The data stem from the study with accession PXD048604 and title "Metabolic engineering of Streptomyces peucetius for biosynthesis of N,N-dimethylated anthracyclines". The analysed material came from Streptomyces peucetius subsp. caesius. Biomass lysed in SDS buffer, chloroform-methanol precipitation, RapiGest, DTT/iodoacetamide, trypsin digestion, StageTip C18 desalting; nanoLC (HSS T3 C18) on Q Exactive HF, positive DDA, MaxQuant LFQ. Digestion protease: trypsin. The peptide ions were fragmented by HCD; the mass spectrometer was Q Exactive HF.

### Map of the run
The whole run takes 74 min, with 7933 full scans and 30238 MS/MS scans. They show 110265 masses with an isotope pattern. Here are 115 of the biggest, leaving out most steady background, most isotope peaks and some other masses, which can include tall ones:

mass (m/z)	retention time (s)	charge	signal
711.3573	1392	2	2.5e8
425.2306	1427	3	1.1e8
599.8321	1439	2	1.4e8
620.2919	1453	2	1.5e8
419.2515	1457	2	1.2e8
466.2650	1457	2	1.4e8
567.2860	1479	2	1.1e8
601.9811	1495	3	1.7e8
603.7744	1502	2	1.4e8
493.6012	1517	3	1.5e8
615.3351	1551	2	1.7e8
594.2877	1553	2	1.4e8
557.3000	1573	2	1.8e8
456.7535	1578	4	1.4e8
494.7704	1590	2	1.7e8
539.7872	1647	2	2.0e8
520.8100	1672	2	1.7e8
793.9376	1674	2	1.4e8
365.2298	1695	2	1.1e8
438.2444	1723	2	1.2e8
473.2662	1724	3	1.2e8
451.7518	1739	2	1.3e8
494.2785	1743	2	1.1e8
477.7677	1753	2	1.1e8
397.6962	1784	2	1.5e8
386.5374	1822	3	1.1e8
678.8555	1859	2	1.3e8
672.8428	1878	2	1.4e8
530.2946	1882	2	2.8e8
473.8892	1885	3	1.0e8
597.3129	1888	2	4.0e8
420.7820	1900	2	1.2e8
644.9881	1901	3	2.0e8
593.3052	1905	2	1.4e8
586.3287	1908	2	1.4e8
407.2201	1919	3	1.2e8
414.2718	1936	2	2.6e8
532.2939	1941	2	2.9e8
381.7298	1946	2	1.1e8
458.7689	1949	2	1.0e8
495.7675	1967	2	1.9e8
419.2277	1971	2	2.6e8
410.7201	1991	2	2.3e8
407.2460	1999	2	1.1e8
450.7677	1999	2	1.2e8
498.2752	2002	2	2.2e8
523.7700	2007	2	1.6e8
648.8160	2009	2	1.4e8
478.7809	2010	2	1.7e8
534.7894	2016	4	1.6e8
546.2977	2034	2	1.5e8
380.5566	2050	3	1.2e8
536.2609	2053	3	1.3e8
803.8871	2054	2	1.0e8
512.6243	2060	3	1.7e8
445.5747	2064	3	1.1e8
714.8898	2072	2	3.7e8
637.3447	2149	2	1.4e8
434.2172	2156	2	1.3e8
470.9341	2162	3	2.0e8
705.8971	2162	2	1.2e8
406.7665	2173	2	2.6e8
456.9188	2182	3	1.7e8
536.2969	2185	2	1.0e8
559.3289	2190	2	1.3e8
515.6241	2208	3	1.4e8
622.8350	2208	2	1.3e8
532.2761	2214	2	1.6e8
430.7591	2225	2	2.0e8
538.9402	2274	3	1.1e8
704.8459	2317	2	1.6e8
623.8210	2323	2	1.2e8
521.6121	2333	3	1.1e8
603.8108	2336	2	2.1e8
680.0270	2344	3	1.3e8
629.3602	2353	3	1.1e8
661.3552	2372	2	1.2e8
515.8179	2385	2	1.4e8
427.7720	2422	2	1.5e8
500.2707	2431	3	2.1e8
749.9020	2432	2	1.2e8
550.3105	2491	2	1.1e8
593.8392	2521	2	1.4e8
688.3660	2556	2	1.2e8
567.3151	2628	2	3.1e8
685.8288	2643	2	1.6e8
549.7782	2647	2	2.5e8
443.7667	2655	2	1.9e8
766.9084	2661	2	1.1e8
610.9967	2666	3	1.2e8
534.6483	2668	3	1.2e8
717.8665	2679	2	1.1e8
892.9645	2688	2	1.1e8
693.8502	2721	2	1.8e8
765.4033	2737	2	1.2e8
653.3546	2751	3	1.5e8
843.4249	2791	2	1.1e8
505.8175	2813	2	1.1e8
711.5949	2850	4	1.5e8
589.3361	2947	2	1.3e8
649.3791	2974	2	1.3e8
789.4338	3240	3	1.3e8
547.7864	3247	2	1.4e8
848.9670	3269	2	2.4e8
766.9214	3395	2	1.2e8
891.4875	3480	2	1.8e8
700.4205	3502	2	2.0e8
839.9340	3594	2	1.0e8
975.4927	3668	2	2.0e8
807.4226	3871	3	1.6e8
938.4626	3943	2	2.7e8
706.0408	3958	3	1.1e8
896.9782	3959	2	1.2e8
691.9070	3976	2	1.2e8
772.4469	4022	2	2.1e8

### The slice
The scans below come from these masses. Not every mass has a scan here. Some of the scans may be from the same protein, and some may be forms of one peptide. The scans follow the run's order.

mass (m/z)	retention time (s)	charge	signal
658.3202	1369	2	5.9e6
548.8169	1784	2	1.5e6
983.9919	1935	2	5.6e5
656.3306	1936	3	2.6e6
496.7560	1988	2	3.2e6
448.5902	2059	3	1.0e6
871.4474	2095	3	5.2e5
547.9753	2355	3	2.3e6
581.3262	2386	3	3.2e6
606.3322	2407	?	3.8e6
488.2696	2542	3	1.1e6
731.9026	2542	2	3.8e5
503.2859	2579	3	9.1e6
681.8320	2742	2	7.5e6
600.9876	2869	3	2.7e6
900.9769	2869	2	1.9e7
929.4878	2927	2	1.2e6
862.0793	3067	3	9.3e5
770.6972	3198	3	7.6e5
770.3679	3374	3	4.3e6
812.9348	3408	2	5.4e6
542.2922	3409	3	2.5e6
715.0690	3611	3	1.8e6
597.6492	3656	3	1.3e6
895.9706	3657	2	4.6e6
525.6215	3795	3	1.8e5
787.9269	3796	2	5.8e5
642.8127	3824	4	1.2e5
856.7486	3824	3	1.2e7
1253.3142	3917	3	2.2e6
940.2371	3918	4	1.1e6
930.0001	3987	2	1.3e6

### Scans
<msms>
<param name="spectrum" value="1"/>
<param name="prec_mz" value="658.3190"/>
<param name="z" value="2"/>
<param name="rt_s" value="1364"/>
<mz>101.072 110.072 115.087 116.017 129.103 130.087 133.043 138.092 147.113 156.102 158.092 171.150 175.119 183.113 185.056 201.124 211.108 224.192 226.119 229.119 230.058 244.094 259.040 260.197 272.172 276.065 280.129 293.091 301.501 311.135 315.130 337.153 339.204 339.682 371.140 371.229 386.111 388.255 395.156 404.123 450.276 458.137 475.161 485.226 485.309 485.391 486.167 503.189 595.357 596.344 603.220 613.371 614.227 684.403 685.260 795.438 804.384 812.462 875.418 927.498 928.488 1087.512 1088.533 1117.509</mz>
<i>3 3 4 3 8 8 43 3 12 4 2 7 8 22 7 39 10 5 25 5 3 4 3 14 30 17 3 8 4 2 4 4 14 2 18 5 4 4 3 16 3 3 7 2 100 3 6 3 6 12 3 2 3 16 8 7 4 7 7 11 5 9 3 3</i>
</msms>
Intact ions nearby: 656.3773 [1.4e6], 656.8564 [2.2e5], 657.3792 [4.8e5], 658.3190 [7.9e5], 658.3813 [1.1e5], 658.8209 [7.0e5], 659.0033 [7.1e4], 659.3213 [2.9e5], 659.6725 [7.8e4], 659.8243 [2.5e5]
Interpreted peaks: imm. Q (101.072) | y1-H2O+ (129.103) | y1-NH3+ (130.087) | imm. C(cam) (133.043) | y1+ (147.113) | a2+ (201.124) | b2-H2O+ (211.108) | internal QP (226.119) | b2+ (229.119) | internal DQ (244.094) | y2+ (260.197) | internal C[Carbamidomethyl]D (276.065) | internal DQA (315.130) | internal PQI (339.204) | b3-H2O+ (371.140) | y3-NH3+ (371.229) | y3+ (388.255) | internal C[Carbamidomethyl]DQ (404.123) | internal C[Carbamidomethyl]DQA (475.161) | y4+ (485.309) | b4-H2O+ (486.167) | internal VC[Carbamidomethyl]DQ (503.189) | y5-NH3+ (596.344) | y5+ (613.371) | b5-H2O+ (614.227) | y6+ (684.403) | b6-H2O+ (685.260) | y7-NH3+ (795.438) | y7+ (812.462) | y8+ (927.498) | y9+ (1087.512)
Hits:
1. EVC[Carbamidomethyl]DQAQPQIK (prob. 99%)
Source protein: Small secreted protein (OGH68_20175, A0ABY6I969)

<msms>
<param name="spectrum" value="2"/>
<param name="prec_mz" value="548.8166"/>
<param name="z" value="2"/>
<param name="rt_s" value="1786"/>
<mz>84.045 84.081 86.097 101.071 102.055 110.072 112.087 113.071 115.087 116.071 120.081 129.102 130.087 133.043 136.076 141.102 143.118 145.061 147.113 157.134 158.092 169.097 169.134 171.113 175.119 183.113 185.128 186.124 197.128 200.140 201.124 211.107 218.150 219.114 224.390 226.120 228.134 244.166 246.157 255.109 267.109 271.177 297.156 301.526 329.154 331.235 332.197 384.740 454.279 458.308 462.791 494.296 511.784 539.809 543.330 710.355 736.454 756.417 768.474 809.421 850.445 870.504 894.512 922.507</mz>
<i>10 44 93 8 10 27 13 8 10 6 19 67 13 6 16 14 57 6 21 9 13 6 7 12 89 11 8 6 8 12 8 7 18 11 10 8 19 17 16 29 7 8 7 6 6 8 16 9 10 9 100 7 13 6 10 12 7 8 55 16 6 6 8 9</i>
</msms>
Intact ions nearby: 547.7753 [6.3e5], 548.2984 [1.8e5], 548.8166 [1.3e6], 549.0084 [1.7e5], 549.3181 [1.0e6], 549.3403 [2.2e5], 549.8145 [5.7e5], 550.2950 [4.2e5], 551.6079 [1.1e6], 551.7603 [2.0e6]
Interpreted peaks: imm. L/I (86.097) | imm. R-NH3 (112.087) | a1+ (145.061) | y1-NH3+ (158.092) | y1+ (175.119) | y2-NH3+ (271.177) | b2+ (329.154) | y7++ (384.740) | y8-NH3++ (454.279) | y4+ (458.308) | y8++ (462.791) | parent-H2O++ (539.809) | b6+ (710.355) | y7+ (768.474) | b7+ (809.421) | a8+ (894.512) | b8+ (922.507)
Hits:
1. [Carbamidomethyl]-DRPNVAVLR (prob. 45%)
2. D[Carbamidomethyl]RPNVAVLR (prob. 45%)
The site of the modification is ambiguous.
Source protein: Aromatic amino acid aminotransferase (hisC, A0ABY6I8B5)

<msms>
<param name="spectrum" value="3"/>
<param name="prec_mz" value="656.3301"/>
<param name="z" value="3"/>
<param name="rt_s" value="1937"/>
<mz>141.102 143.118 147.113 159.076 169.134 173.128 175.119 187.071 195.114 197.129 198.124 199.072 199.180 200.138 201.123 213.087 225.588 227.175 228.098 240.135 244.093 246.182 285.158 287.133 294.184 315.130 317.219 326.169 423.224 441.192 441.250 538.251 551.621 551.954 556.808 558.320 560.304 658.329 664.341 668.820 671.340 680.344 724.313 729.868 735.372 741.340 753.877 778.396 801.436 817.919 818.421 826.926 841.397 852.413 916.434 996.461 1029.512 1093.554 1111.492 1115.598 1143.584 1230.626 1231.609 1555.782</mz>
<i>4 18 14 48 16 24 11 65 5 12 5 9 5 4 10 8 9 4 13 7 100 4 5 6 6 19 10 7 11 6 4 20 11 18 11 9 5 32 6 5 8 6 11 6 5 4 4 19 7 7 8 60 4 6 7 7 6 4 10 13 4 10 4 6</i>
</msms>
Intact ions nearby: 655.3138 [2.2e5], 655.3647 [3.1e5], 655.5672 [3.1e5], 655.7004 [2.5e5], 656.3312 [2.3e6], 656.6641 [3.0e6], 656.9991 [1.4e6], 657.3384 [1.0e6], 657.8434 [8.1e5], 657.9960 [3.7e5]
Interpreted peaks: y1+ (147.113) | a2+ (159.076) | internal PV-CO (169.134) | b2+ (187.071) | internal PP (195.114) | internal PV (197.129) | b3+ (244.093) | y2+ (246.182) | a4+ (287.133) | internal PPV (294.184) | b4+ (315.130) | y3+ (317.219) | internal PVE (326.169) | internal PPVE (423.224) | internal PPVEN[Deamidated] (538.251) | y5+ (560.304) | y6-NH3+ (671.340) | y12++ (680.344) | y13++ (729.868) | y14++ (778.396) | y7+ (801.436) | y15-H2O++ (817.919) | y15-NH3++ (818.421) | y15++ (826.926) | b17-H2O++ (852.413) | y10+ (1115.598) | y11+ (1230.626) | y14+ (1555.782)
Hits:
1. DAGAPPVEN[Deamidated]GEKLQQDAVK (prob. 98%)
Source protein: Small secreted protein (OGH68_20175, A0ABY6I969)

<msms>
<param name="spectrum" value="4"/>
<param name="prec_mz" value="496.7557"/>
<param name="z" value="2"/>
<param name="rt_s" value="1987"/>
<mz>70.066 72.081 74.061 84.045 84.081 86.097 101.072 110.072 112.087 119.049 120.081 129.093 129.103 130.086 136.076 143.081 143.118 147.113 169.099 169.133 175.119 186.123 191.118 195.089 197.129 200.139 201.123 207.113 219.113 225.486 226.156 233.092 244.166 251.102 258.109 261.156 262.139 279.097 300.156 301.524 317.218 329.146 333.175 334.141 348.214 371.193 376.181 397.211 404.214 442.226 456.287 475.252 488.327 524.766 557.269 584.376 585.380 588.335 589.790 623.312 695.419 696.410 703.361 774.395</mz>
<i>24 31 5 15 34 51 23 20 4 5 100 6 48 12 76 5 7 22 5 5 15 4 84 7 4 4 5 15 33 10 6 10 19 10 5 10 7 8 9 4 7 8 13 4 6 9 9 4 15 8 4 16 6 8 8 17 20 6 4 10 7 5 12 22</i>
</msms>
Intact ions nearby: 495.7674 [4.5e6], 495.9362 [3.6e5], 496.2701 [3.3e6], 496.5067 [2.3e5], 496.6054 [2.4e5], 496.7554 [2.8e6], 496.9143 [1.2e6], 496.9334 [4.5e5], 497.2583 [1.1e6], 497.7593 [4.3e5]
Interpreted peaks: imm. K-NH3 (84.081) | imm. L/I (86.097) | imm. F (120.081) | y1-H2O+ (129.103) | y1-NH3+ (130.086) | y1+ (147.113) | a2+ (191.118) | b2+ (219.113) | internal AAD (258.109) | y2+ (262.139) | internal ADI (300.156) | internal AAAD (329.146) | y3+ (333.175) | internal FAD (334.141) | internal ADIA (371.193) | y4+ (404.214) | y5+ (475.252) | y6+ (588.335) | y7+ (703.361) | y8+ (774.395)
Hits:
1. AFADIAAADK (prob. 99%)
Source protein: Small secreted protein (OGH68_20175, A0ABY6I969)

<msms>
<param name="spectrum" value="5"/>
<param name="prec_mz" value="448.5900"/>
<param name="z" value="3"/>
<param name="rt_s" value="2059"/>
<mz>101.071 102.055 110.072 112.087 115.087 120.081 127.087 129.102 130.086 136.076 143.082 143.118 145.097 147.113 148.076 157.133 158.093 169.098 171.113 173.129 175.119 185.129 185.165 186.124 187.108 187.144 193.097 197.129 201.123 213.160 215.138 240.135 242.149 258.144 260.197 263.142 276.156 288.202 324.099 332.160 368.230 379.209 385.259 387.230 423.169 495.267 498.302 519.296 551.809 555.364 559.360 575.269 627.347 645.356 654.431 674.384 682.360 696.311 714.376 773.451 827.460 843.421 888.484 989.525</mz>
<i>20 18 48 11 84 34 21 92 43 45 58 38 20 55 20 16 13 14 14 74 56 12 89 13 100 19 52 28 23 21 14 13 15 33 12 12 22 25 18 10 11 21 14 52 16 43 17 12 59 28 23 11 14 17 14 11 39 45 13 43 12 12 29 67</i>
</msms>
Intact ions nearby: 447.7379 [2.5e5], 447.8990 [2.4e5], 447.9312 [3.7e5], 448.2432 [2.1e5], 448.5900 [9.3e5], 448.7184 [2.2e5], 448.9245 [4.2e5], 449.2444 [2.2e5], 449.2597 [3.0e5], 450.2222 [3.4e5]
Interpreted peaks: imm. E (102.055) | imm. R-NH3 (112.087) | a2+ (115.087) | y1-H2O+ (129.102) | y1-NH3+ (130.086) | b2+ (143.082) | y1+ (147.113) | b3+ (242.149) | y2-H2O+ (258.144) | y2+ (276.156) | y6++ (387.230) | y8++ (495.267) | internal IRVE (498.302) | y9++ (551.809) | y6+ (773.451) | y7+ (888.484) | y8+ (989.525)
Hits:
1. AAVITDIRVEEK (prob. 99%)

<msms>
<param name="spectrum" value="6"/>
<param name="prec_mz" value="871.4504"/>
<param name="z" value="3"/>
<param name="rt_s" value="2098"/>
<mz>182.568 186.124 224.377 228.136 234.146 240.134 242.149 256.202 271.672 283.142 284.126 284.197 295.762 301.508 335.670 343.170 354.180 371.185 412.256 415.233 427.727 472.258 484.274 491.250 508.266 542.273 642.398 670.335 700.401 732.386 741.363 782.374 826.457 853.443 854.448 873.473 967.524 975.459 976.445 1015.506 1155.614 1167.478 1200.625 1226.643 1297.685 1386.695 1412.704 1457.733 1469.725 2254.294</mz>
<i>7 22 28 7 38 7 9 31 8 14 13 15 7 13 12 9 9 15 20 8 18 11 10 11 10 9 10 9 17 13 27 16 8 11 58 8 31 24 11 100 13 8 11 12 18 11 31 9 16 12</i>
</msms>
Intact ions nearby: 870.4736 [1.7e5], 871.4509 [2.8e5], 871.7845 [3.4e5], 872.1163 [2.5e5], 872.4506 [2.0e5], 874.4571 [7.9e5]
Interpreted peaks: internal GK (186.124) | y2+ (234.146) | internal IQ (242.149) | internal PAD (284.126) | b6++ (335.670) | b3+ (343.170) | b7++ (371.185) | b8++ (427.727) | b9++ (484.274) | y5+ (491.250) | y10++ (508.266) | b5+ (542.273) | b6+ (670.335) | y7+ (732.386) | b7+ (741.363) | a8+ (826.457) | b8+ (854.448) | b9+ (967.524) | y10+ (1015.506) | b11+ (1155.614) | y12+ (1200.625) | b12+ (1226.643) | b13+ (1297.685) | y14+ (1386.695) | b14+ (1412.704) | y15+ (1457.733) | b15+ (1469.725)
Hits:
1. RADAQQAIISTAADGKPADIQAADSK (prob. 99%)
Source protein: Small secreted protein (OGH68_20175, A0ABY6I969)

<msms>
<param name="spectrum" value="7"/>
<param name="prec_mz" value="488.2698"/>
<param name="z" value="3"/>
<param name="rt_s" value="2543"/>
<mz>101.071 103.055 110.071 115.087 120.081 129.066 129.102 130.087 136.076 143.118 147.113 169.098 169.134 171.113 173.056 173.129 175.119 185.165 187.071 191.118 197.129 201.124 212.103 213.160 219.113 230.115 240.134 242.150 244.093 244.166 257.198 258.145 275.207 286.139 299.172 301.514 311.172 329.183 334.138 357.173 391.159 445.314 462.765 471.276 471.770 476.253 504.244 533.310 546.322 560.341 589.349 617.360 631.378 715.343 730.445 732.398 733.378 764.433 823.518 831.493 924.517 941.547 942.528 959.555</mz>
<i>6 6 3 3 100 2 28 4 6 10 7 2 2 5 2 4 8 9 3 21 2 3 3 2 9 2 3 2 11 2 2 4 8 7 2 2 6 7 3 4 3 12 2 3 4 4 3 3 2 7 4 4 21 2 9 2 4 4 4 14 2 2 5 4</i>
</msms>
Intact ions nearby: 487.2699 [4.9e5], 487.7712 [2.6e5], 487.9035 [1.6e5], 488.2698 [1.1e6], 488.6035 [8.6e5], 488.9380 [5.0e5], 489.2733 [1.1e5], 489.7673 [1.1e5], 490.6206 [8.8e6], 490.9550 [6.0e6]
Interpreted peaks: imm. Q (101.071) | imm. F (120.081) | y1-H2O+ (129.102) | y1-NH3+ (130.087) | internal GL-CO (143.118) | y1+ (147.113) | internal GL (171.113) | internal DG (173.056) | internal TV-CO (173.129) | internal AD (187.071) | a2+ (191.118) | internal TV (201.124) | internal QT-H2O (212.103) | b2+ (219.113) | internal QT (230.115) | internal LQ (242.150) | internal ADG (244.093) | y2-H2O+ (257.198) | y2+ (275.207) | internal DGL (286.139) | internal GLQ (299.172) | internal QTV-H2O (311.172) | internal QTV (329.183) | b3+ (334.138) | b4+ (391.159) | y4+ (445.314) | y9-H2O++ (471.276) | y9-NH3++ (471.770) | a5+ (476.253) | b5+ (504.244) | y5+ (560.341) | y6+ (631.378) | b7-H2O+ (715.343) | y7+ (730.445) | y8+ (831.493) | y9-H2O+ (941.547) | y9-NH3+ (942.528) | y9+ (959.555)
Hits:
1. FADGLQTVADGLKK (prob. 99%)
Source protein: Small secreted protein (OGH68_20175, A0ABY6I969)

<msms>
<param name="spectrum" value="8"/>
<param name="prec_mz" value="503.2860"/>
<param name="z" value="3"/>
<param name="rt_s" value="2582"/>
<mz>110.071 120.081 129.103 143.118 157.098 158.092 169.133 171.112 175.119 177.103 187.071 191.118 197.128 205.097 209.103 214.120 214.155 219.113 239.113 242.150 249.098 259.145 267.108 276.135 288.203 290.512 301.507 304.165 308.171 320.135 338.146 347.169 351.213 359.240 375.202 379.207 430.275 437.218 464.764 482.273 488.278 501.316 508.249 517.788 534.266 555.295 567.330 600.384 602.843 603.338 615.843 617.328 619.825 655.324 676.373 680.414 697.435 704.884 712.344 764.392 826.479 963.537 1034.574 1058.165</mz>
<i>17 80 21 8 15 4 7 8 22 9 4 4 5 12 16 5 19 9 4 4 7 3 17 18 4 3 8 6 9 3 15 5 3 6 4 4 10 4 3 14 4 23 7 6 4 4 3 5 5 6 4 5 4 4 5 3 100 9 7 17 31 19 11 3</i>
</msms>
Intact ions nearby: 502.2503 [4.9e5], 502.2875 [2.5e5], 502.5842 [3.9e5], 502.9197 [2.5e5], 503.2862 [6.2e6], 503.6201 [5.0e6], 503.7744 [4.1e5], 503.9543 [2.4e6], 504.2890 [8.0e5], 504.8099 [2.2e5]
Interpreted peaks: imm. H (110.071) | imm. F (120.081) | a2+ (129.103) | internal AV-CO (143.118) | b2+ (157.098) | y1-NH3+ (158.092) | internal PV-CO (169.133) | internal AV (171.112) | y1+ (175.119) | internal GF-CO (177.103) | internal FA-CO (191.118) | internal PV (197.128) | internal GF (205.097) | internal AH (209.103) | internal AAA (214.120) | internal FA (219.113) | internal HE-CO (239.113) | internal AVA (242.150) | internal HE-H2O (249.098) | internal HE (267.108) | internal GFA (276.135) | y2+ (288.203) | b3+ (304.165) | internal VAH (308.171) | internal AHE-H2O (320.135) | internal AHE (338.146) | y3+ (359.240) | b4+ (375.202) | internal AVAH (379.207) | y4+ (430.275) | y9++ (482.273) | y5+ (501.316) | y10++ (517.788) | y11++ (567.330) | y6+ (600.384) | y12++ (602.843) | y13++ (676.373) | y7-NH3+ (680.414) | y7+ (697.435) | y14++ (704.884) | y8+ (826.479) | y9+ (963.537) | y10+ (1034.574)
Hits:
1. VGFAVAHEPVAAALR (prob. 99%)
Source protein: Aromatic amino acid aminotransferase (hisC, A0ABY6I8B5)

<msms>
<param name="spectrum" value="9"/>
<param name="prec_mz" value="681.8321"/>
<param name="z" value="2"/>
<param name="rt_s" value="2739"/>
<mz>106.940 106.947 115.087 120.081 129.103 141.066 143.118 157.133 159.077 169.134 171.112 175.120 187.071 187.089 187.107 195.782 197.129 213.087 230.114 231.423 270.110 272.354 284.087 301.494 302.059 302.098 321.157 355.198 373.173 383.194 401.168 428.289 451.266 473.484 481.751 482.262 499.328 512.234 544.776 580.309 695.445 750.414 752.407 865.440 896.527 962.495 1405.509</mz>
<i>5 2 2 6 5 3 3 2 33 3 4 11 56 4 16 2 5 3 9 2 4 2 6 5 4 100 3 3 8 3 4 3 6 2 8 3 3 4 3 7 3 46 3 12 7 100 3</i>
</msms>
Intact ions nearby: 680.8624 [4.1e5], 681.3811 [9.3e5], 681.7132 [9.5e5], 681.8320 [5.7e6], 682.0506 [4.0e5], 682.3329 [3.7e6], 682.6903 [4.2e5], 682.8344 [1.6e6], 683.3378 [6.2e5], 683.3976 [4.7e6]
Interpreted peaks: internal GL-CO (143.118) | a2+ (159.077) | internal VP-CO (169.134) | internal GL (171.112) | y1+ (175.120) | b2+ (187.071) | internal VP (197.129) | internal PD (213.087) | internal PDG (270.110) | b3-H2O+ (284.087) | b3+ (302.098) | y2-NH3+ (321.157) | a4+ (373.173) | internal ADVP (383.194) | b4+ (401.168) | y3+ (451.266) | y8++ (481.751) | internal PDGLE (512.234) | y4+ (580.309) | y6+ (750.414) | y7+ (865.440) | y8+ (962.495)
Hits:
1. DADVPDGLEIYR (prob. 99%)
Source protein: Aromatic amino acid aminotransferase (hisC, A0ABY6I8B5)

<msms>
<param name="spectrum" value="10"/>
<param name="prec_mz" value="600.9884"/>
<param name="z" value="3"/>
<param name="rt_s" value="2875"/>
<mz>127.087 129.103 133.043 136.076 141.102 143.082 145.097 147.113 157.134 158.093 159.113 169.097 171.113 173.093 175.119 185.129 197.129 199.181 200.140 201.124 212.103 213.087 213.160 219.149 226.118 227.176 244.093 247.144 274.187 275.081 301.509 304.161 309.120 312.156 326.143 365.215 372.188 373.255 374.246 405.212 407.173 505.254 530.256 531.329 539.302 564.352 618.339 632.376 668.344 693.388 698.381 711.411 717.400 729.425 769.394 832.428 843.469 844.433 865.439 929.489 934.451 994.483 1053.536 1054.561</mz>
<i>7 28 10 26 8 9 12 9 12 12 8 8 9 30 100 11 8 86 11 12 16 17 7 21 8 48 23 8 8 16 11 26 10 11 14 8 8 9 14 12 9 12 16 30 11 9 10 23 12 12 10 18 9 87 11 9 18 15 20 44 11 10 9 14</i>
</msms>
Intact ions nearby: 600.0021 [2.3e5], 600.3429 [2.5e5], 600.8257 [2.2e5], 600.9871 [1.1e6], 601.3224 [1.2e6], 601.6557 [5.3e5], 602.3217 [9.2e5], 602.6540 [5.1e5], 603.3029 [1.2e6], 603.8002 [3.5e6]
Interpreted peaks: imm. C(cam) (133.043) | y1-NH3+ (158.093) | y1+ (175.119) | a2+ (199.181) | internal TV (201.124) | internal NP (212.103) | internal FV-CO (219.149) | b2+ (227.176) | internal FV (247.144) | y2+ (274.187) | internal C[Carbamidomethyl]N (275.081) | internal NPN (326.143) | y7++ (365.215) | y3+ (373.255) | b3+ (374.246) | internal FVC[Carbamidomethyl] (407.173) | y5+ (531.329) | y6+ (632.376) | y7-H2O+ (711.411) | y7+ (729.425) | y8+ (843.469) | b7+ (844.433) | y10+ (1054.561)
Hits:
1. LIFVC[Carbamidomethyl]NPNNPTGTVVR (prob. 99%)
Source protein: Aromatic amino acid aminotransferase (hisC, A0ABY6I8B5)

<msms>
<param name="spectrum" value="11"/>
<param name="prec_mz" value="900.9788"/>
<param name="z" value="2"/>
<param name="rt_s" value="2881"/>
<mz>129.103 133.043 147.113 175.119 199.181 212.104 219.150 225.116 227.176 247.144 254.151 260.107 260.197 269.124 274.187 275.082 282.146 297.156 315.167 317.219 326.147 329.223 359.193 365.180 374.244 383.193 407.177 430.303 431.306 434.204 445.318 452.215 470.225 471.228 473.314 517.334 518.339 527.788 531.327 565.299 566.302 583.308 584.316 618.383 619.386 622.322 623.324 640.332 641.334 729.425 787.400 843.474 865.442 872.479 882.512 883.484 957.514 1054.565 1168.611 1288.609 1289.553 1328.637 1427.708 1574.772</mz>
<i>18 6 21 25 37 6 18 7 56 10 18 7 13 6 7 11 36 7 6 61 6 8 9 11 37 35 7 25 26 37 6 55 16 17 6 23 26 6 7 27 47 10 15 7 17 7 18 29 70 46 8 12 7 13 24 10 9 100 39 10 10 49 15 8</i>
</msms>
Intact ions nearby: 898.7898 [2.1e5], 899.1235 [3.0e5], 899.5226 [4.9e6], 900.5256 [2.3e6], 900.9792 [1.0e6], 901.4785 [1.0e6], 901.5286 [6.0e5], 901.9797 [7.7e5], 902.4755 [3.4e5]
The same neutral mass as scan 10, at another charge and at about the same time. Shared peaks include scan 10's b2+, b3+, y1+, y2+, y5+, y7+, y8+ and y10+.
Interpreted peaks: imm. C(cam) (133.043) | y1+ (175.119) | a2+ (199.181) | b2+ (227.176) | y2+ (274.187) | internal NPN (326.147) | internal TGTV (359.193) | b3+ (374.244) | internal FVC[Carbamidomethyl] (407.177) | a4+ (445.318) | b4+ (473.314) | y10++ (527.788) | y5+ (531.327) | y7+ (729.425) | y8+ (843.474) | y9+ (957.514) | y10+ (1054.565) | y11+ (1168.611) | y12+ (1328.637) | y13+ (1427.708) | y14+ (1574.772)
Hits:
1. LIFVC[Carbamidomethyl]NPNNPTGTVVR (prob. 99%)
Source protein: Aromatic amino acid aminotransferase (hisC, A0ABY6I8B5)

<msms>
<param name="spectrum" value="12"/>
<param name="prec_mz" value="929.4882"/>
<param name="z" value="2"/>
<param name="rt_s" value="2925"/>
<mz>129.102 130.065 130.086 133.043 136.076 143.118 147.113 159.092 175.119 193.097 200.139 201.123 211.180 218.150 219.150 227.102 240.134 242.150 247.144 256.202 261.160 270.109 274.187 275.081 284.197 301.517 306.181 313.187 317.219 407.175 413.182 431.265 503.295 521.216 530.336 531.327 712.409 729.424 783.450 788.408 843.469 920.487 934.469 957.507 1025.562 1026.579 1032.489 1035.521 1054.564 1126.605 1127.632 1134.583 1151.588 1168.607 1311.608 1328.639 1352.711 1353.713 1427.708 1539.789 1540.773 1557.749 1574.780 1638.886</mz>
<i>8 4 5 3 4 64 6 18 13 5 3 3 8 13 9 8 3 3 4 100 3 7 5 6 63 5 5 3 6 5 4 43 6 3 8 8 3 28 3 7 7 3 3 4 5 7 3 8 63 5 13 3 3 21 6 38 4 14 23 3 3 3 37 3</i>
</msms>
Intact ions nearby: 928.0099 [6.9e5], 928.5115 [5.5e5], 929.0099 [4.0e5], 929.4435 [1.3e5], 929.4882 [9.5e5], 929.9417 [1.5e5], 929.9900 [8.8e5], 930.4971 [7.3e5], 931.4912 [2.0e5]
Against scan 10, the neutral mass is about 57.02 Da heavier. Shared peaks include scan 10's y1+, y2+, y5+, y7+, y8+ and y10+. Shifted by that mass: scan 10's b2+ to 284.197, b3+ to 431.265.
Interpreted peaks: imm. C(cam) (133.043) | a1+ (143.118) | y1+ (175.119) | internal TV (201.123) | internal FV-CO (219.150) | internal FV (247.144) | a2+ (256.202) | internal IF (261.160) | y2+ (274.187) | internal C[Carbamidomethyl]N (275.081) | b2+ (284.197) | internal FVC[Carbamidomethyl] (407.175) | b3+ (431.265) | internal FVC[Carbamidomethyl]N (521.216) | b4+ (530.336) | y5+ (531.327) | y7+ (729.424) | y8+ (843.469) | parent-H2O++ (920.487) | y9+ (957.507) | y10+ (1054.564) | y11-NH3+ (1151.588) | y11+ (1168.607) | y12-NH3+ (1311.608) | y12+ (1328.639) | y13+ (1427.708) | y14-NH3+ (1557.749) | y14+ (1574.780)
Hits:
1. [Carbamidomethyl]-LIFVC[Carbamidomethyl]NPNNPTGTVVR (prob. 70%)
Source protein: Aromatic amino acid aminotransferase (hisC, A0ABY6I8B5), if the peptide is right

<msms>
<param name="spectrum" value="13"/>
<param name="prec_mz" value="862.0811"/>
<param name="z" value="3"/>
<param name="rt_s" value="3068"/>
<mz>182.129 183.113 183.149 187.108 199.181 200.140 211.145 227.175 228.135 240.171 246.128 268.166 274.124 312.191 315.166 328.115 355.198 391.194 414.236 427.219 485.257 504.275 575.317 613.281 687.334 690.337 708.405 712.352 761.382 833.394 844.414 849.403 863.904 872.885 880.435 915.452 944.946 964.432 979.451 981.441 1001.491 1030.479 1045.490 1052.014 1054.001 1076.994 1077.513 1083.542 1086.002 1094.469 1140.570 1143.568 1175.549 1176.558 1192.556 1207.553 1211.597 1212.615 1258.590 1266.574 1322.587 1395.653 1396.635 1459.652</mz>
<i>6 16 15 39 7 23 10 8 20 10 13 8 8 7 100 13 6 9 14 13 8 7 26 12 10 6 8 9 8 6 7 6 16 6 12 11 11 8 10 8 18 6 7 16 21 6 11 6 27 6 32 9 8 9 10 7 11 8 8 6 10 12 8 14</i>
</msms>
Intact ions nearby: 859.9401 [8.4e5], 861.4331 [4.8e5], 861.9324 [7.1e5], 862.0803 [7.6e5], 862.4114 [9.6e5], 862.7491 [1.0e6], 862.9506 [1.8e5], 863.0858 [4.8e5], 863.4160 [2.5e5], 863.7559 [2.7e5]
Interpreted peaks: internal PL-CO (183.149) | b2+ (187.108) | internal VQ-CO (200.140) | internal PL (211.145) | internal VQ (228.135) | internal PLT (312.191) | b3+ (315.166) | y3+ (391.194) | b4+ (414.236) | internal PLTD (427.219) | y4+ (504.275) | y5+ (575.317) | internal PLTDGE (613.281) | y6+ (690.337) | b7-NH3+ (708.405) | y7+ (761.382) | y8-CH4SO+ (844.414) | y16-H2O++ (863.904) | y16++ (872.885) | b9-NH3+ (880.435) | y9-CH4SO+ (915.452) | y9+ (979.451) | y10-CH4SO+ (1030.479) | y20-CH4SO++ (1054.001) | y20-H2O++ (1076.994) | y20++ (1086.002) | y10+ (1094.469) | y11-CH4SO+ (1143.568) | y11+ (1207.553) | y12-CH4SO+ (1258.590) | y12+ (1322.587) | y13-CH4SO+ (1395.653) | y13+ (1459.652)
Hits:
1. SVQVPLTDGEVHDLDAM[Oxidation]ADAITDR (prob. 99%)
Source protein: Aromatic amino acid aminotransferase (hisC, A0ABY6I8B5)

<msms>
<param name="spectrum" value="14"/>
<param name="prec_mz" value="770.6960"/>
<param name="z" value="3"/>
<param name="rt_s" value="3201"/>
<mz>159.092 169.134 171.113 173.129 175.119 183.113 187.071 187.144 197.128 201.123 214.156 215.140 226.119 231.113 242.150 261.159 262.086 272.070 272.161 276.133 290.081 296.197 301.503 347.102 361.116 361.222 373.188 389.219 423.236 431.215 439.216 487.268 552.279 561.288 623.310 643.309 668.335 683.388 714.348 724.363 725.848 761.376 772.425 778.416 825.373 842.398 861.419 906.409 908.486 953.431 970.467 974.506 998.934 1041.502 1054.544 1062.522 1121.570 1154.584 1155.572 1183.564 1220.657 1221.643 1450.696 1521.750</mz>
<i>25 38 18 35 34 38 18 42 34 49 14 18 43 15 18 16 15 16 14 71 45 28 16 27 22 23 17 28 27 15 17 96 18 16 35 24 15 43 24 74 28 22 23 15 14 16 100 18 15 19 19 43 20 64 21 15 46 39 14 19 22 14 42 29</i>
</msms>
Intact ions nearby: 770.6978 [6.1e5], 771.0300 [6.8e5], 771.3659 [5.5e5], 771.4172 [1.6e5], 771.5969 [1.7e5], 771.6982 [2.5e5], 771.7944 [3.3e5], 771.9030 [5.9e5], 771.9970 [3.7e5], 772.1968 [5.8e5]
Interpreted peaks: a2+ (173.129) | y1+ (175.119) | b2-H2O+ (183.113) | b2+ (201.123) | internal TIG (272.161) | b3-H2O+ (296.197) | internal GEC[Carbamidomethyl] (347.102) | internal C[Carbamidomethyl]EA (361.116) | y3+ (423.236) | y7++ (431.215) | y4+ (552.279) | y9++ (561.288) | y5+ (623.310) | y11++ (668.335) | y6+ (724.363) | y12++ (725.848) | y13++ (761.376) | y7+ (861.419) | y8+ (974.506) | y17++ (998.934) | y9+ (1121.570) | y10+ (1220.657) | y12+ (1450.696) | y13+ (1521.750)
Hits:
1. VTIGEC[Carbamidomethyl]EAN[Deamidated]DVFLHTAETFR (prob. 98%)
Source protein: Aromatic amino acid aminotransferase (hisC, A0ABY6I8B5)

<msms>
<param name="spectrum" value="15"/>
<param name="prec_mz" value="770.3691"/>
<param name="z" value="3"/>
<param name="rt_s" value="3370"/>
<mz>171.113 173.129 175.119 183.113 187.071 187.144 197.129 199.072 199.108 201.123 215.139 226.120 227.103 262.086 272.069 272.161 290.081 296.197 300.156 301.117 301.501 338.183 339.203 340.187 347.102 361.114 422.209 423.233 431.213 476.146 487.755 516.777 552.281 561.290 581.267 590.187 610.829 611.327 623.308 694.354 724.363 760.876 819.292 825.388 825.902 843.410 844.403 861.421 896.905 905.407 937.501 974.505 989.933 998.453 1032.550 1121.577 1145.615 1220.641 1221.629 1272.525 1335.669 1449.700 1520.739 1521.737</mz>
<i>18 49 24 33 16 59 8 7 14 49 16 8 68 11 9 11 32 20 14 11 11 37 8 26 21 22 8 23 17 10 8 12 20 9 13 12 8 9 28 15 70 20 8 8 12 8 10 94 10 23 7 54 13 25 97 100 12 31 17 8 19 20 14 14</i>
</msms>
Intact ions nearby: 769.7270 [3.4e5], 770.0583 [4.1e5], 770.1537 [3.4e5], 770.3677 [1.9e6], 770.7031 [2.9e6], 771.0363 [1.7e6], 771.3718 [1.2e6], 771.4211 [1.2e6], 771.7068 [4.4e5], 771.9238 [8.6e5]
Relative to scan 14, this peptide measures about 0.98 Da lighter. Shared peaks include scan 14's y5+, y6+, y7+, y7++, y8+, y9+, y9++ and y10+. Shifted by that mass, divided by the ion's charge: scan 14's y12+ to 1449.700, y13+ to 1520.739, y13++ to 760.876, y17++ to 998.453.
Interpreted peaks: internal IG (171.113) | a2+ (173.129) | y1+ (175.119) | b2-H2O+ (183.113) | internal GE (187.071) | internal TI-CO (187.144) | internal TI-H2O (197.129) | b2+ (201.123) | internal TI (215.139) | internal EC[Carbamidomethyl]-CO (262.086) | internal EC[Carbamidomethyl]-H2O (272.069) | internal TIG (272.161) | internal EC[Carbamidomethyl] (290.081) | b3-H2O+ (296.197) | internal IGE (300.156) | internal AND (301.117) | internal GEC[Carbamidomethyl] (347.102) | y7-H2O++ (422.209) | y3+ (423.233) | y7++ (431.213) | internal GEC[Carbamidomethyl]E (476.146) | y8++ (487.755) | y4+ (552.281) | y9++ (561.290) | y10++ (610.829) | y10++ 13C (611.327) | y5+ (623.308) | y6+ (724.363) | y13++ (760.876) | y7-H2O+ (843.410) | y7-NH3+ (844.403) | y7+ (861.421) | y15-NH3++ (896.905) | y15++ (905.407) | y8+ (974.505) | y17-NH3++ (989.933) | y17++ (998.453) | y9+ (1121.577) | y10+ (1220.641) | y11+ (1335.669) | y12+ (1449.700) | y13+ (1520.739) | y13+ 13C (1521.737)
Hits:
1. VTIGEC[Carbamidomethyl]EANDVFLHTAETFR (prob. 99%)
Source protein: Aromatic amino acid aminotransferase (hisC, A0ABY6I8B5)

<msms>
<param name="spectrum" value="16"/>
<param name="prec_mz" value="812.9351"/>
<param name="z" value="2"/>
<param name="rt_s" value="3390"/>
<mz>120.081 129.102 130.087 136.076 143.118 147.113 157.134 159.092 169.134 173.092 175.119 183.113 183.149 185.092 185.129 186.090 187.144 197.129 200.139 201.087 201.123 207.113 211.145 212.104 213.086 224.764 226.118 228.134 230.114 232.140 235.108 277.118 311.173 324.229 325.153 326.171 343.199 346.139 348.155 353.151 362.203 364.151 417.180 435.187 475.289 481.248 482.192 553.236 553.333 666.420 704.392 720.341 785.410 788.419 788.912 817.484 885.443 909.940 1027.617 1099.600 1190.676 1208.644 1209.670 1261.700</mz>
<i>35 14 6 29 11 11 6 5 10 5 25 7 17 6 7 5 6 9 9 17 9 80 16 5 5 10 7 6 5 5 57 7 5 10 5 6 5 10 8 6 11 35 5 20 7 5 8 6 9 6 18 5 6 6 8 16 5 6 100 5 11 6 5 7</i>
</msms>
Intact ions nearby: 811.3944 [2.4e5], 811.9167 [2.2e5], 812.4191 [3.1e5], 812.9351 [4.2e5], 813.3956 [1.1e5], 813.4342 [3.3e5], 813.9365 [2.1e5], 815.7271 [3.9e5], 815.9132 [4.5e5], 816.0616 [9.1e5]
Interpreted peaks: imm. F (120.081) | y1-H2O+ (129.102) | y1-NH3+ (130.087) | imm. Y (136.076) | y1+ (147.113) | internal EA-CO (173.092) | internal PI-CO (183.149) | y2-H2O+ (200.139) | internal EA (201.087) | y2-NH3+ (201.123) | a2+ (207.113) | internal PI (211.145) | internal TQ-H2O (212.104) | internal TQ (230.114) | b2+ (235.108) | internal FE (277.118) | internal PII (324.229) | internal ITQ (343.199) | b3-H2O+ (346.139) | internal FEA (348.155) | y4+ (362.203) | b3+ (364.151) | b4-H2O+ (417.180) | b4+ (435.187) | y5+ (475.289) | internal PIITQ (553.333) | internal PIITQI (666.420) | y7+ (704.392) | y8+ (817.484) | y10+ (1027.617) | y11+ (1190.676)
Hits:
1. SFEAYPIITQISGAK (prob. 99%)
Source protein: Aromatic amino acid aminotransferase (hisC, A0ABY6I8B5)

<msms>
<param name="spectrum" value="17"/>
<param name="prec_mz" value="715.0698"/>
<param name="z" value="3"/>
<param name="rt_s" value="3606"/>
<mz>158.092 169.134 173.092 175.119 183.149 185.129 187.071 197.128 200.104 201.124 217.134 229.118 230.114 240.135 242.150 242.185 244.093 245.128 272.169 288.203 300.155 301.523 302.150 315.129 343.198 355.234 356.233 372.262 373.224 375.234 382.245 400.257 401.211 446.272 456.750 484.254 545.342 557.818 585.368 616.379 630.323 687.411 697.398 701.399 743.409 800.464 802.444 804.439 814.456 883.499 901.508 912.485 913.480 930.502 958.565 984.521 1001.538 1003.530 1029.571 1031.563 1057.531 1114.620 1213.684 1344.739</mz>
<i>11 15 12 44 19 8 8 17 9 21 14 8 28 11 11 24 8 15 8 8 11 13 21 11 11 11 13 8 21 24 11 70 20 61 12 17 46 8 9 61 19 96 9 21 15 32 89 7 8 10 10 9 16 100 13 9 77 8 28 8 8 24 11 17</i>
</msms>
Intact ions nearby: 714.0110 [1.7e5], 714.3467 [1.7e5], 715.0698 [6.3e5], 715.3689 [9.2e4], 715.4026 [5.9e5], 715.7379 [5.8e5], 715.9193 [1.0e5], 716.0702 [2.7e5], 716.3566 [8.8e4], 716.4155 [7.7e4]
Interpreted peaks: y1-NH3+ (158.092) | internal VP-CO (169.134) | internal TA (173.092) | y1+ (175.119) | internal LA (185.129) | internal DA (187.071) | internal VP (197.128) | internal AQ (200.104) | internal VT (201.124) | internal PF-CO (217.134) | internal TQ (230.114) | internal QL (242.150) | internal QD (244.093) | internal PF (245.128) | y2+ (288.203) | internal PFG (302.150) | internal AQD (315.129) | internal TQL (343.198) | a4+ (372.262) | y3+ (375.234) | b4-H2O+ (382.245) | b4+ (400.257) | y4+ (446.272) | y9-H2O++ (456.750) | y5+ (545.342) | y11++ (557.818) | y6+ (616.379) | internal PFGVTQ (630.323) | y7+ (687.411) | b7+ (701.399) | b8+ (800.464) | y8+ (802.444) | b9-H2O+ (883.499) | b9+ (901.508) | y9-H2O+ (912.485) | y9-NH3+ (913.480) | y9+ (930.502) | y10-NH3+ (984.521) | y10+ (1001.538) | b10+ (1029.571) | y11+ (1114.620) | b12+ (1213.684)
Hits:
1. KTAVPFGVTQLAQDAAVASLR (prob. 99%)
Source protein: Aromatic amino acid aminotransferase (hisC, A0ABY6I8B5)

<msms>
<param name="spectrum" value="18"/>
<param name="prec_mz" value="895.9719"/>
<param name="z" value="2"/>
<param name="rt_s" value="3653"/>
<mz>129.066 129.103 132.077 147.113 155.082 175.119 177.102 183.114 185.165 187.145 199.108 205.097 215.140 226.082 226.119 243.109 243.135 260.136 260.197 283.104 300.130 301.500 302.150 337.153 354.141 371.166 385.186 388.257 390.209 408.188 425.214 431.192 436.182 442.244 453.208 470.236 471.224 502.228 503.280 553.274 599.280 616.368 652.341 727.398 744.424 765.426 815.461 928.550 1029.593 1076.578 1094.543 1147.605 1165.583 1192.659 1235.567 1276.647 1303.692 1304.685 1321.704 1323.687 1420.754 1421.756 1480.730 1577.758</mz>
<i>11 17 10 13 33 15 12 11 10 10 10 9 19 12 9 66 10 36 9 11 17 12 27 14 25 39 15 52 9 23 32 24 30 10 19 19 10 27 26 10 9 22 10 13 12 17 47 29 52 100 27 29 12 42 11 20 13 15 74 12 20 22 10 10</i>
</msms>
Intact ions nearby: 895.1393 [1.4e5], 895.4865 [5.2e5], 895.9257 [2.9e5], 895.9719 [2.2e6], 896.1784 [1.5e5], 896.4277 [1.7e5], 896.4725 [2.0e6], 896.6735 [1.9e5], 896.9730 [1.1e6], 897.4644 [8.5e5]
Interpreted peaks: b2+ (129.066) | y1-H2O+ (129.103) | y1+ (147.113) | internal TL-CO (187.145) | internal TL (215.140) | b3-NH3+ (226.082) | b3+ (243.109) | y2+ (260.197) | internal GNQ (300.130) | b4-NH3+ (354.141) | b4+ (371.166) | y4+ (388.257) | a5+ (442.244) | b5-NH3+ (453.208) | b5+ (470.236) | internal NQVE (471.224) | y5+ (503.280) | b6+ (599.280) | y6+ (616.368) | y12-H2O++ (652.341) | y7-NH3+ (727.398) | y7+ (744.424) | y8+ (815.461) | y9+ (928.550) | y10+ (1029.593) | y11+ (1192.659) | y12-H2O+ (1303.692) | y12-NH3+ (1304.685) | y12+ (1321.704) | y13+ (1420.754) | y13+ 13C (1421.756)
Hits:
1. AGNQVEYTLAQLDGALK (prob. 99%)

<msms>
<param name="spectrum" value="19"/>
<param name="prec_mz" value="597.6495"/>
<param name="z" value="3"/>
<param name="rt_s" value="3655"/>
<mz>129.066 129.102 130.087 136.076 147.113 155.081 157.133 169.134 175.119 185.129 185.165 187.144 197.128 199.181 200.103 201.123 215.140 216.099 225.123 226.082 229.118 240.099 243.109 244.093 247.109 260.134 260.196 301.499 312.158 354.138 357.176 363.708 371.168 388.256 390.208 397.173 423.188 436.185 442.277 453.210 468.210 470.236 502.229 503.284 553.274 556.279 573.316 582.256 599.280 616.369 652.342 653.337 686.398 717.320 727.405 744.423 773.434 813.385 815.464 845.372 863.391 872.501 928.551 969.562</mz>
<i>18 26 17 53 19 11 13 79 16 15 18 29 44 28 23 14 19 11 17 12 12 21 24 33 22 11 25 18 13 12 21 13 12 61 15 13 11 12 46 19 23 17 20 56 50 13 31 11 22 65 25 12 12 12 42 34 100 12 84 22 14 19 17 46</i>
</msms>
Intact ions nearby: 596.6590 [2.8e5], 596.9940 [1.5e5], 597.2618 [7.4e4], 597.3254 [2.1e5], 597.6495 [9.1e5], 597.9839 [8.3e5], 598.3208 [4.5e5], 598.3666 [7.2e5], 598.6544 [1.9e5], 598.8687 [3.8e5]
The same neutral mass as scan 18, at another charge and at about the same time. Shared peaks include that scan's y1+, y2+, y4+, y5+, y6+, y7+, y8+ and y9+.
Interpreted peaks: b2+ (129.066) | y1-H2O+ (129.102) | y1-NH3+ (130.087) | imm. Y (136.076) | y1+ (147.113) | internal LA-CO (157.133) | internal LA (185.129) | internal TL-CO (187.144) | internal TL-H2O (197.128) | internal AQ (200.103) | internal VE-CO (201.123) | internal TL (215.140) | b3-NH3+ (226.082) | internal VE (229.118) | b3+ (243.109) | internal DGA (244.093) | y2+ (260.196) | b4-NH3+ (354.138) | internal QVE (357.176) | y7-H2O++ (363.708) | b4+ (371.168) | y4+ (388.256) | b5-NH3+ (453.210) | b5+ (470.236) | y5+ (503.284) | b6-NH3+ (582.256) | b6+ (599.280) | y6+ (616.369) | y12-H2O++ (652.342) | y7-NH3+ (727.405) | y7+ (744.423) | y8+ (815.464) | b8-H2O+ (845.372) | b8+ (863.391) | y9+ (928.551)
Hits:
1. AGNQVEYTLAQLDGALK (prob. 99%)
Probably mixed in: LIPVSLMPLGR, 2+, precursor 598.37. Ions: y1+ (175.119) | y4+ (442.277) | y5+ (573.316) | y6+ (686.398) | y7+ (773.434) | y8+ (872.501) | y9+ (969.562)

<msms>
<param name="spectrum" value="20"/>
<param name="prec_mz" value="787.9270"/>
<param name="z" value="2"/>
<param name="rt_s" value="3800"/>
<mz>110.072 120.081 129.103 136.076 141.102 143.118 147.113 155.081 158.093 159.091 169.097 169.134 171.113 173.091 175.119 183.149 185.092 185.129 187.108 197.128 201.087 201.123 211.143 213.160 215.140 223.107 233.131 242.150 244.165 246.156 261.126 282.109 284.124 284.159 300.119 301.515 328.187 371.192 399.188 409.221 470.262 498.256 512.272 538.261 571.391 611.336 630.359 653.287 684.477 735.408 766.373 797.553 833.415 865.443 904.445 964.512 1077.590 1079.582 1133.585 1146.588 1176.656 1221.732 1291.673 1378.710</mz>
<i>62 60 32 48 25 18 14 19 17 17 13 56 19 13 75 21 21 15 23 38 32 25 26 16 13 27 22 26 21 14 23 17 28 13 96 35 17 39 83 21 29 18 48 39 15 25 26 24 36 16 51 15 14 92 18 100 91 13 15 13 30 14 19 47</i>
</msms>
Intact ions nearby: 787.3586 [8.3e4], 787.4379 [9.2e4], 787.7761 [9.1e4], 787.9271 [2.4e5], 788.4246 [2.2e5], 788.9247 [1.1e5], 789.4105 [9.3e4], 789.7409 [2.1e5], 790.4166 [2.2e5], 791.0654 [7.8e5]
Interpreted peaks: imm. Y (136.076) | y1-NH3+ (158.093) | a2+ (169.134) | internal EA-CO (173.091) | y1+ (175.119) | internal PS (185.092) | b2+ (197.128) | internal EA (201.087) | internal VL (213.160) | internal PSD-H2O (282.109) | b3+ (284.159) | internal PSD (300.119) | internal DVL (328.187) | a4+ (371.192) | b4+ (399.188) | y3+ (409.221) | a5+ (470.262) | b5+ (498.256) | internal PSDVL (512.272) | y4+ (538.261) | b6+ (611.336) | y5+ (653.287) | y6+ (766.373) | y7+ (865.443) | y8+ (964.512) | y9+ (1077.590) | y10+ (1176.656) | y11+ (1291.673) | y12+ (1378.710)
Hits:
1. VPSDVLVVLDEAYR (prob. 99%)
Source protein: Aromatic amino acid aminotransferase (hisC, A0ABY6I8B5)

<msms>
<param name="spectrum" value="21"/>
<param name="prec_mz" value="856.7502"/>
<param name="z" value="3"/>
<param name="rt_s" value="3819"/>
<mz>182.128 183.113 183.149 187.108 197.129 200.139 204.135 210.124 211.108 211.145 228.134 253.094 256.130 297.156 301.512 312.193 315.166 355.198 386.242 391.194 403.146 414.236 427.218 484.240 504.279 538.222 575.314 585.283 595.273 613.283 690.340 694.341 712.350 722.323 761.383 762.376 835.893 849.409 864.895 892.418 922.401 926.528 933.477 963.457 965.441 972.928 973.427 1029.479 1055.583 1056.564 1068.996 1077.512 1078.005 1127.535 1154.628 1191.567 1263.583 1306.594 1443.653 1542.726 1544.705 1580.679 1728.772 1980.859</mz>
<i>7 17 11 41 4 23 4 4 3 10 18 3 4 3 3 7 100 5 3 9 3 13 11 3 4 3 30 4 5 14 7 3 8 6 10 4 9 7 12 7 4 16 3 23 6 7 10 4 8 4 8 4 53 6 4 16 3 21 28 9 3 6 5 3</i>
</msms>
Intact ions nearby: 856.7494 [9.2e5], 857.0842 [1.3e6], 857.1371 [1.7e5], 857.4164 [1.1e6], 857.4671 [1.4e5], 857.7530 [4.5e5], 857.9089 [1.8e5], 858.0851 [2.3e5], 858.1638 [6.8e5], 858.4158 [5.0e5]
Against scan 13, the neutral mass is about 15.99 Da lighter. The peaks in common include that scan's b2+, b3+, b4+, y3+, y4+, y5+, y6+ and y7+. Moved by the same mass, divided by the ion's charge: scan 13's y9+ to 963.457, y11+ to 1191.567, y12+ to 1306.594, y13+ to 1443.653, y16++ to 864.895.
Interpreted peaks: internal PL-CO (183.149) | b2+ (187.108) | internal VP (197.129) | internal VQ-CO (200.139) | internal PL (211.145) | internal VQ (228.134) | internal HD (253.094) | b3-H2O+ (297.156) | internal PLT (312.193) | b3+ (315.166) | a4+ (386.242) | y3+ (391.194) | internal TDGE (403.146) | b4+ (414.236) | internal PLTD (427.218) | internal PLTDG (484.240) | y4+ (504.279) | y5+ (575.314) | internal PLTDGE (613.283) | y6+ (690.340) | y13++ (722.323) | y7+ (761.383) | y16++ (864.895) | y8+ (892.418) | y17++ (922.401) | y9+ (963.457) | y18++ (972.928) | y18++ 13C (973.427) | y19++ (1029.479) | y20-H2O++ (1068.996) | y20++ (1078.005) | y21++ (1127.535) | y11+ (1191.567) | y12+ (1306.594) | y13+ (1443.653) | y14+ (1542.726) | y16+ (1728.772)
Hits:
1. SVQVPLTDGEVHDLDAMADAITDR (prob. 99%)
Source protein: Aromatic amino acid aminotransferase (hisC, A0ABY6I8B5)

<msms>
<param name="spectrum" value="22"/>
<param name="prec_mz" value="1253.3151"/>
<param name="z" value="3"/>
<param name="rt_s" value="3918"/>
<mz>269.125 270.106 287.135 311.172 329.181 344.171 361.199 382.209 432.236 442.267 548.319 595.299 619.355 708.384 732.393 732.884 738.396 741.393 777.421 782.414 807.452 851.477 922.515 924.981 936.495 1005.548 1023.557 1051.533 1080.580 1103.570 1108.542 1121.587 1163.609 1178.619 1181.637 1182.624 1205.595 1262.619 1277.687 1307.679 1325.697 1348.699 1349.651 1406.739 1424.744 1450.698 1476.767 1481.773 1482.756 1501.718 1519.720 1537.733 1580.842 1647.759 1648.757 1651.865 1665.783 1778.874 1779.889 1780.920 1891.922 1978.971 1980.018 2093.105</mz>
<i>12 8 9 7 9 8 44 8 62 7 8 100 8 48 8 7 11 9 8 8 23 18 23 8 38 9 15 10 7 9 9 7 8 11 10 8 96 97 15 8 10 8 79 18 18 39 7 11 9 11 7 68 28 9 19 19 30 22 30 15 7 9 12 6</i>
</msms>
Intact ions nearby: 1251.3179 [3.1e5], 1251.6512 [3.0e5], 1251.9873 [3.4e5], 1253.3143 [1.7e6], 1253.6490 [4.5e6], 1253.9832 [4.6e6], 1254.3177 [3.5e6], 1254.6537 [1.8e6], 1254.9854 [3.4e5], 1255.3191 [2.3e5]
Interpreted peaks: internal AQS-H2O (269.125) | internal PGD (270.106) | internal AQS (287.135) | internal QSL-H2O (311.172) | internal QSL (329.181) | y2-NH3+ (344.171) | y2+ (361.199) | y3+ (432.236) | internal QSLL (442.267) | internal PVTHL (548.319) | y4+ (595.299) | internal PVTHLA (619.355) | y5+ (708.384) | b16-H2O++ (732.393) | b7+ (738.396) | b16++ (741.393) | y6+ (807.452) | b8+ (851.477) | b9+ (922.515) | b20-H2O++ (924.981) | y7+ (936.495) | b10-H2O+ (1005.548) | b10+ (1023.557) | y8+ (1051.533) | b11+ (1080.580) | y9+ (1108.542) | b12-H2O+ (1163.609) | b12+ (1181.637) | y10+ (1205.595) | y11+ (1262.619) | b14-H2O+ (1307.679) | b14+ (1325.697) | y12+ (1349.651) | b15-H2O+ (1406.739) | b15+ (1424.744) | y13+ (1450.698) | b16+ (1481.773) | y14-H2O+ (1519.720) | y14+ (1537.733) | b17+ (1580.842) | y15-H2O+ (1647.759) | y15-NH3+ (1648.757) | b18+ (1651.865) | y15+ (1665.783) | y16+ (1778.874) | y16+ 13C (1779.889) | y18+ (1978.971)
Hits:
1. FGVPVTHLATGTGSVGVAQSLLQSTSGPGDEVIYAWR (prob. 99%)
Source protein: Aromatic amino acid aminotransferase (hisC, A0ABY6I8B5)

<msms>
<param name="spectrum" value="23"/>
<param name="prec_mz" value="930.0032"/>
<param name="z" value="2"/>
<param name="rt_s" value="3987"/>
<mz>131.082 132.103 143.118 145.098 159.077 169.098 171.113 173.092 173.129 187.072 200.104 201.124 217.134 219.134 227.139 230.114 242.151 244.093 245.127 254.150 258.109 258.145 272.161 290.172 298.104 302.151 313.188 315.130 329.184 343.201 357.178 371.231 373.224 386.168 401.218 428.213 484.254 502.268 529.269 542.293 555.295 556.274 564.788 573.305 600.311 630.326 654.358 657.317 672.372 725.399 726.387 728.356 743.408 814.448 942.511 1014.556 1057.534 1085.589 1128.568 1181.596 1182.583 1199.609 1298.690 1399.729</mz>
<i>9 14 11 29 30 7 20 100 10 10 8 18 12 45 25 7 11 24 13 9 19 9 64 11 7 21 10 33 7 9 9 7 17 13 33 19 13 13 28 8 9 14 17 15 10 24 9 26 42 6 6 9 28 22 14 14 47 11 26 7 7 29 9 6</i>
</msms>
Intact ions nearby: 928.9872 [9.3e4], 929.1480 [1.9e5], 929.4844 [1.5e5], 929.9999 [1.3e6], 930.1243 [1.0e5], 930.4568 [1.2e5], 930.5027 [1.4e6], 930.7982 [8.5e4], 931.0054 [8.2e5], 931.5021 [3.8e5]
Interpreted peaks: y1+ (132.103) | a2+ (145.098) | b2+ (173.092) | y2-H2O+ (201.124) | y2+ (219.134) | internal AAV (242.151) | b3-H2O+ (254.150) | internal DAA (258.109) | internal GVT (258.145) | b3+ (272.161) | y3+ (290.172) | internal PFG (302.151) | internal QLA (313.188) | internal AQD (315.130) | internal VTQ (329.184) | internal TQL (343.201) | internal DAAV (357.178) | y4-H2O+ (371.231) | internal AQDA (386.168) | internal VPFG (401.218) | internal LAQD (428.213) | internal PFGVT (502.268) | b6-H2O+ (555.295) | b6+ (573.305) | internal PFGVTQ (630.326) | b7-H2O+ (654.358) | b7+ (672.372) | b10+ (1014.556) | b11+ (1085.589) | b14+ (1399.729)
Hits:
1. TAVPFGVTQLAQDAAVASL (prob. 99%)
Source protein: Aromatic amino acid aminotransferase (hisC, A0ABY6I8B5)

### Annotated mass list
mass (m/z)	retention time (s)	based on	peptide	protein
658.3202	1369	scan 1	EVC[Carbamidomethyl]DQAQPQIK	Small secreted protein (A0ABY6I969)
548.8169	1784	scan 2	[Carbamidomethyl]-DRPNVAVLR (site uncertain)	hisC
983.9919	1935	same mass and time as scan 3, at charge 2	DAGAPPVEN[Deamidated]GEKLQQDAVK	Small secreted protein (A0ABY6I969)
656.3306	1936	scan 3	DAGAPPVEN[Deamidated]GEKLQQDAVK	Small secreted protein (A0ABY6I969)
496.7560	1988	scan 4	AFADIAAADK	Small secreted protein (A0ABY6I969)
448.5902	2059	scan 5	AAVITDIRVEEK	-
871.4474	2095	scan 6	RADAQQAIISTAADGKPADIQAADSK	Small secreted protein (A0ABY6I969)
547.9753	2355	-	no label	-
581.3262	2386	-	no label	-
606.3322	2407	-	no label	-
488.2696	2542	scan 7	FADGLQTVADGLKK	Small secreted protein (A0ABY6I969)
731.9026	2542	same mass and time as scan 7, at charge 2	FADGLQTVADGLKK	Small secreted protein (A0ABY6I969)
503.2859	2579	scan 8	VGFAVAHEPVAAALR	hisC
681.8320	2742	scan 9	DADVPDGLEIYR	hisC
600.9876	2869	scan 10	LIFVC[Carbamidomethyl]NPNNPTGTVVR	hisC
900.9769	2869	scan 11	LIFVC[Carbamidomethyl]NPNNPTGTVVR	hisC
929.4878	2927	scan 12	[Carbamidomethyl]-LIFVC[Carbamidomethyl]NPNNPTGTVVR (uncertain)	hisC, if the peptide is right
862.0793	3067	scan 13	SVQVPLTDGEVHDLDAM[Oxidation]ADAITDR	hisC
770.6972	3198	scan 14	VTIGEC[Carbamidomethyl]EAN[Deamidated]DVFLHTAETFR	hisC
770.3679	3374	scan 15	VTIGEC[Carbamidomethyl]EANDVFLHTAETFR	hisC
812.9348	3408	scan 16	SFEAYPIITQISGAK	hisC
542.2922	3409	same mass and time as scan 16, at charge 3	SFEAYPIITQISGAK	hisC
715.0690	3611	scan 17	KTAVPFGVTQLAQDAAVASLR	hisC
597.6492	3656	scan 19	AGNQVEYTLAQLDGALK	-
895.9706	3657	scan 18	AGNQVEYTLAQLDGALK	-
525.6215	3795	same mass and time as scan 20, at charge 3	VPSDVLVVLDEAYR	hisC
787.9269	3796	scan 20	VPSDVLVVLDEAYR	hisC
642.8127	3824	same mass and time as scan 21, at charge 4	SVQVPLTDGEVHDLDAMADAITDR	hisC
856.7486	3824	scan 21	SVQVPLTDGEVHDLDAMADAITDR	hisC
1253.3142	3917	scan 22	FGVPVTHLATGTGSVGVAQSLLQSTSGPGDEVIYAWR	hisC
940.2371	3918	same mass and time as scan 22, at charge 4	FGVPVTHLATGTGSVGVAQSLLQSTSGPGDEVIYAWR	hisC
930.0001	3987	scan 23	TAVPFGVTQLAQDAAVASL	hisC

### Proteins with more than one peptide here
- Scans 1, 3, 4, 6 and 7: 5 peptides of Small secreted protein (OGH68_20175, A0ABY6I969). These scans cover residues 36-46, 48-83, 91-109 and 136-149 of its 195 residues.
- Scans 2, 8, 9, 10, 11, 13, 14, 15, 16, 17, 20, 21, 22 and 23: 11 peptides of Aromatic amino acid aminotransferase (hisC, A0ABY6I8B5). These scans cover residues 77-152, 155-170, 181-194, 199-219, 232-267 and 337-356 of its 359 residues. Scan 12 may belong here too.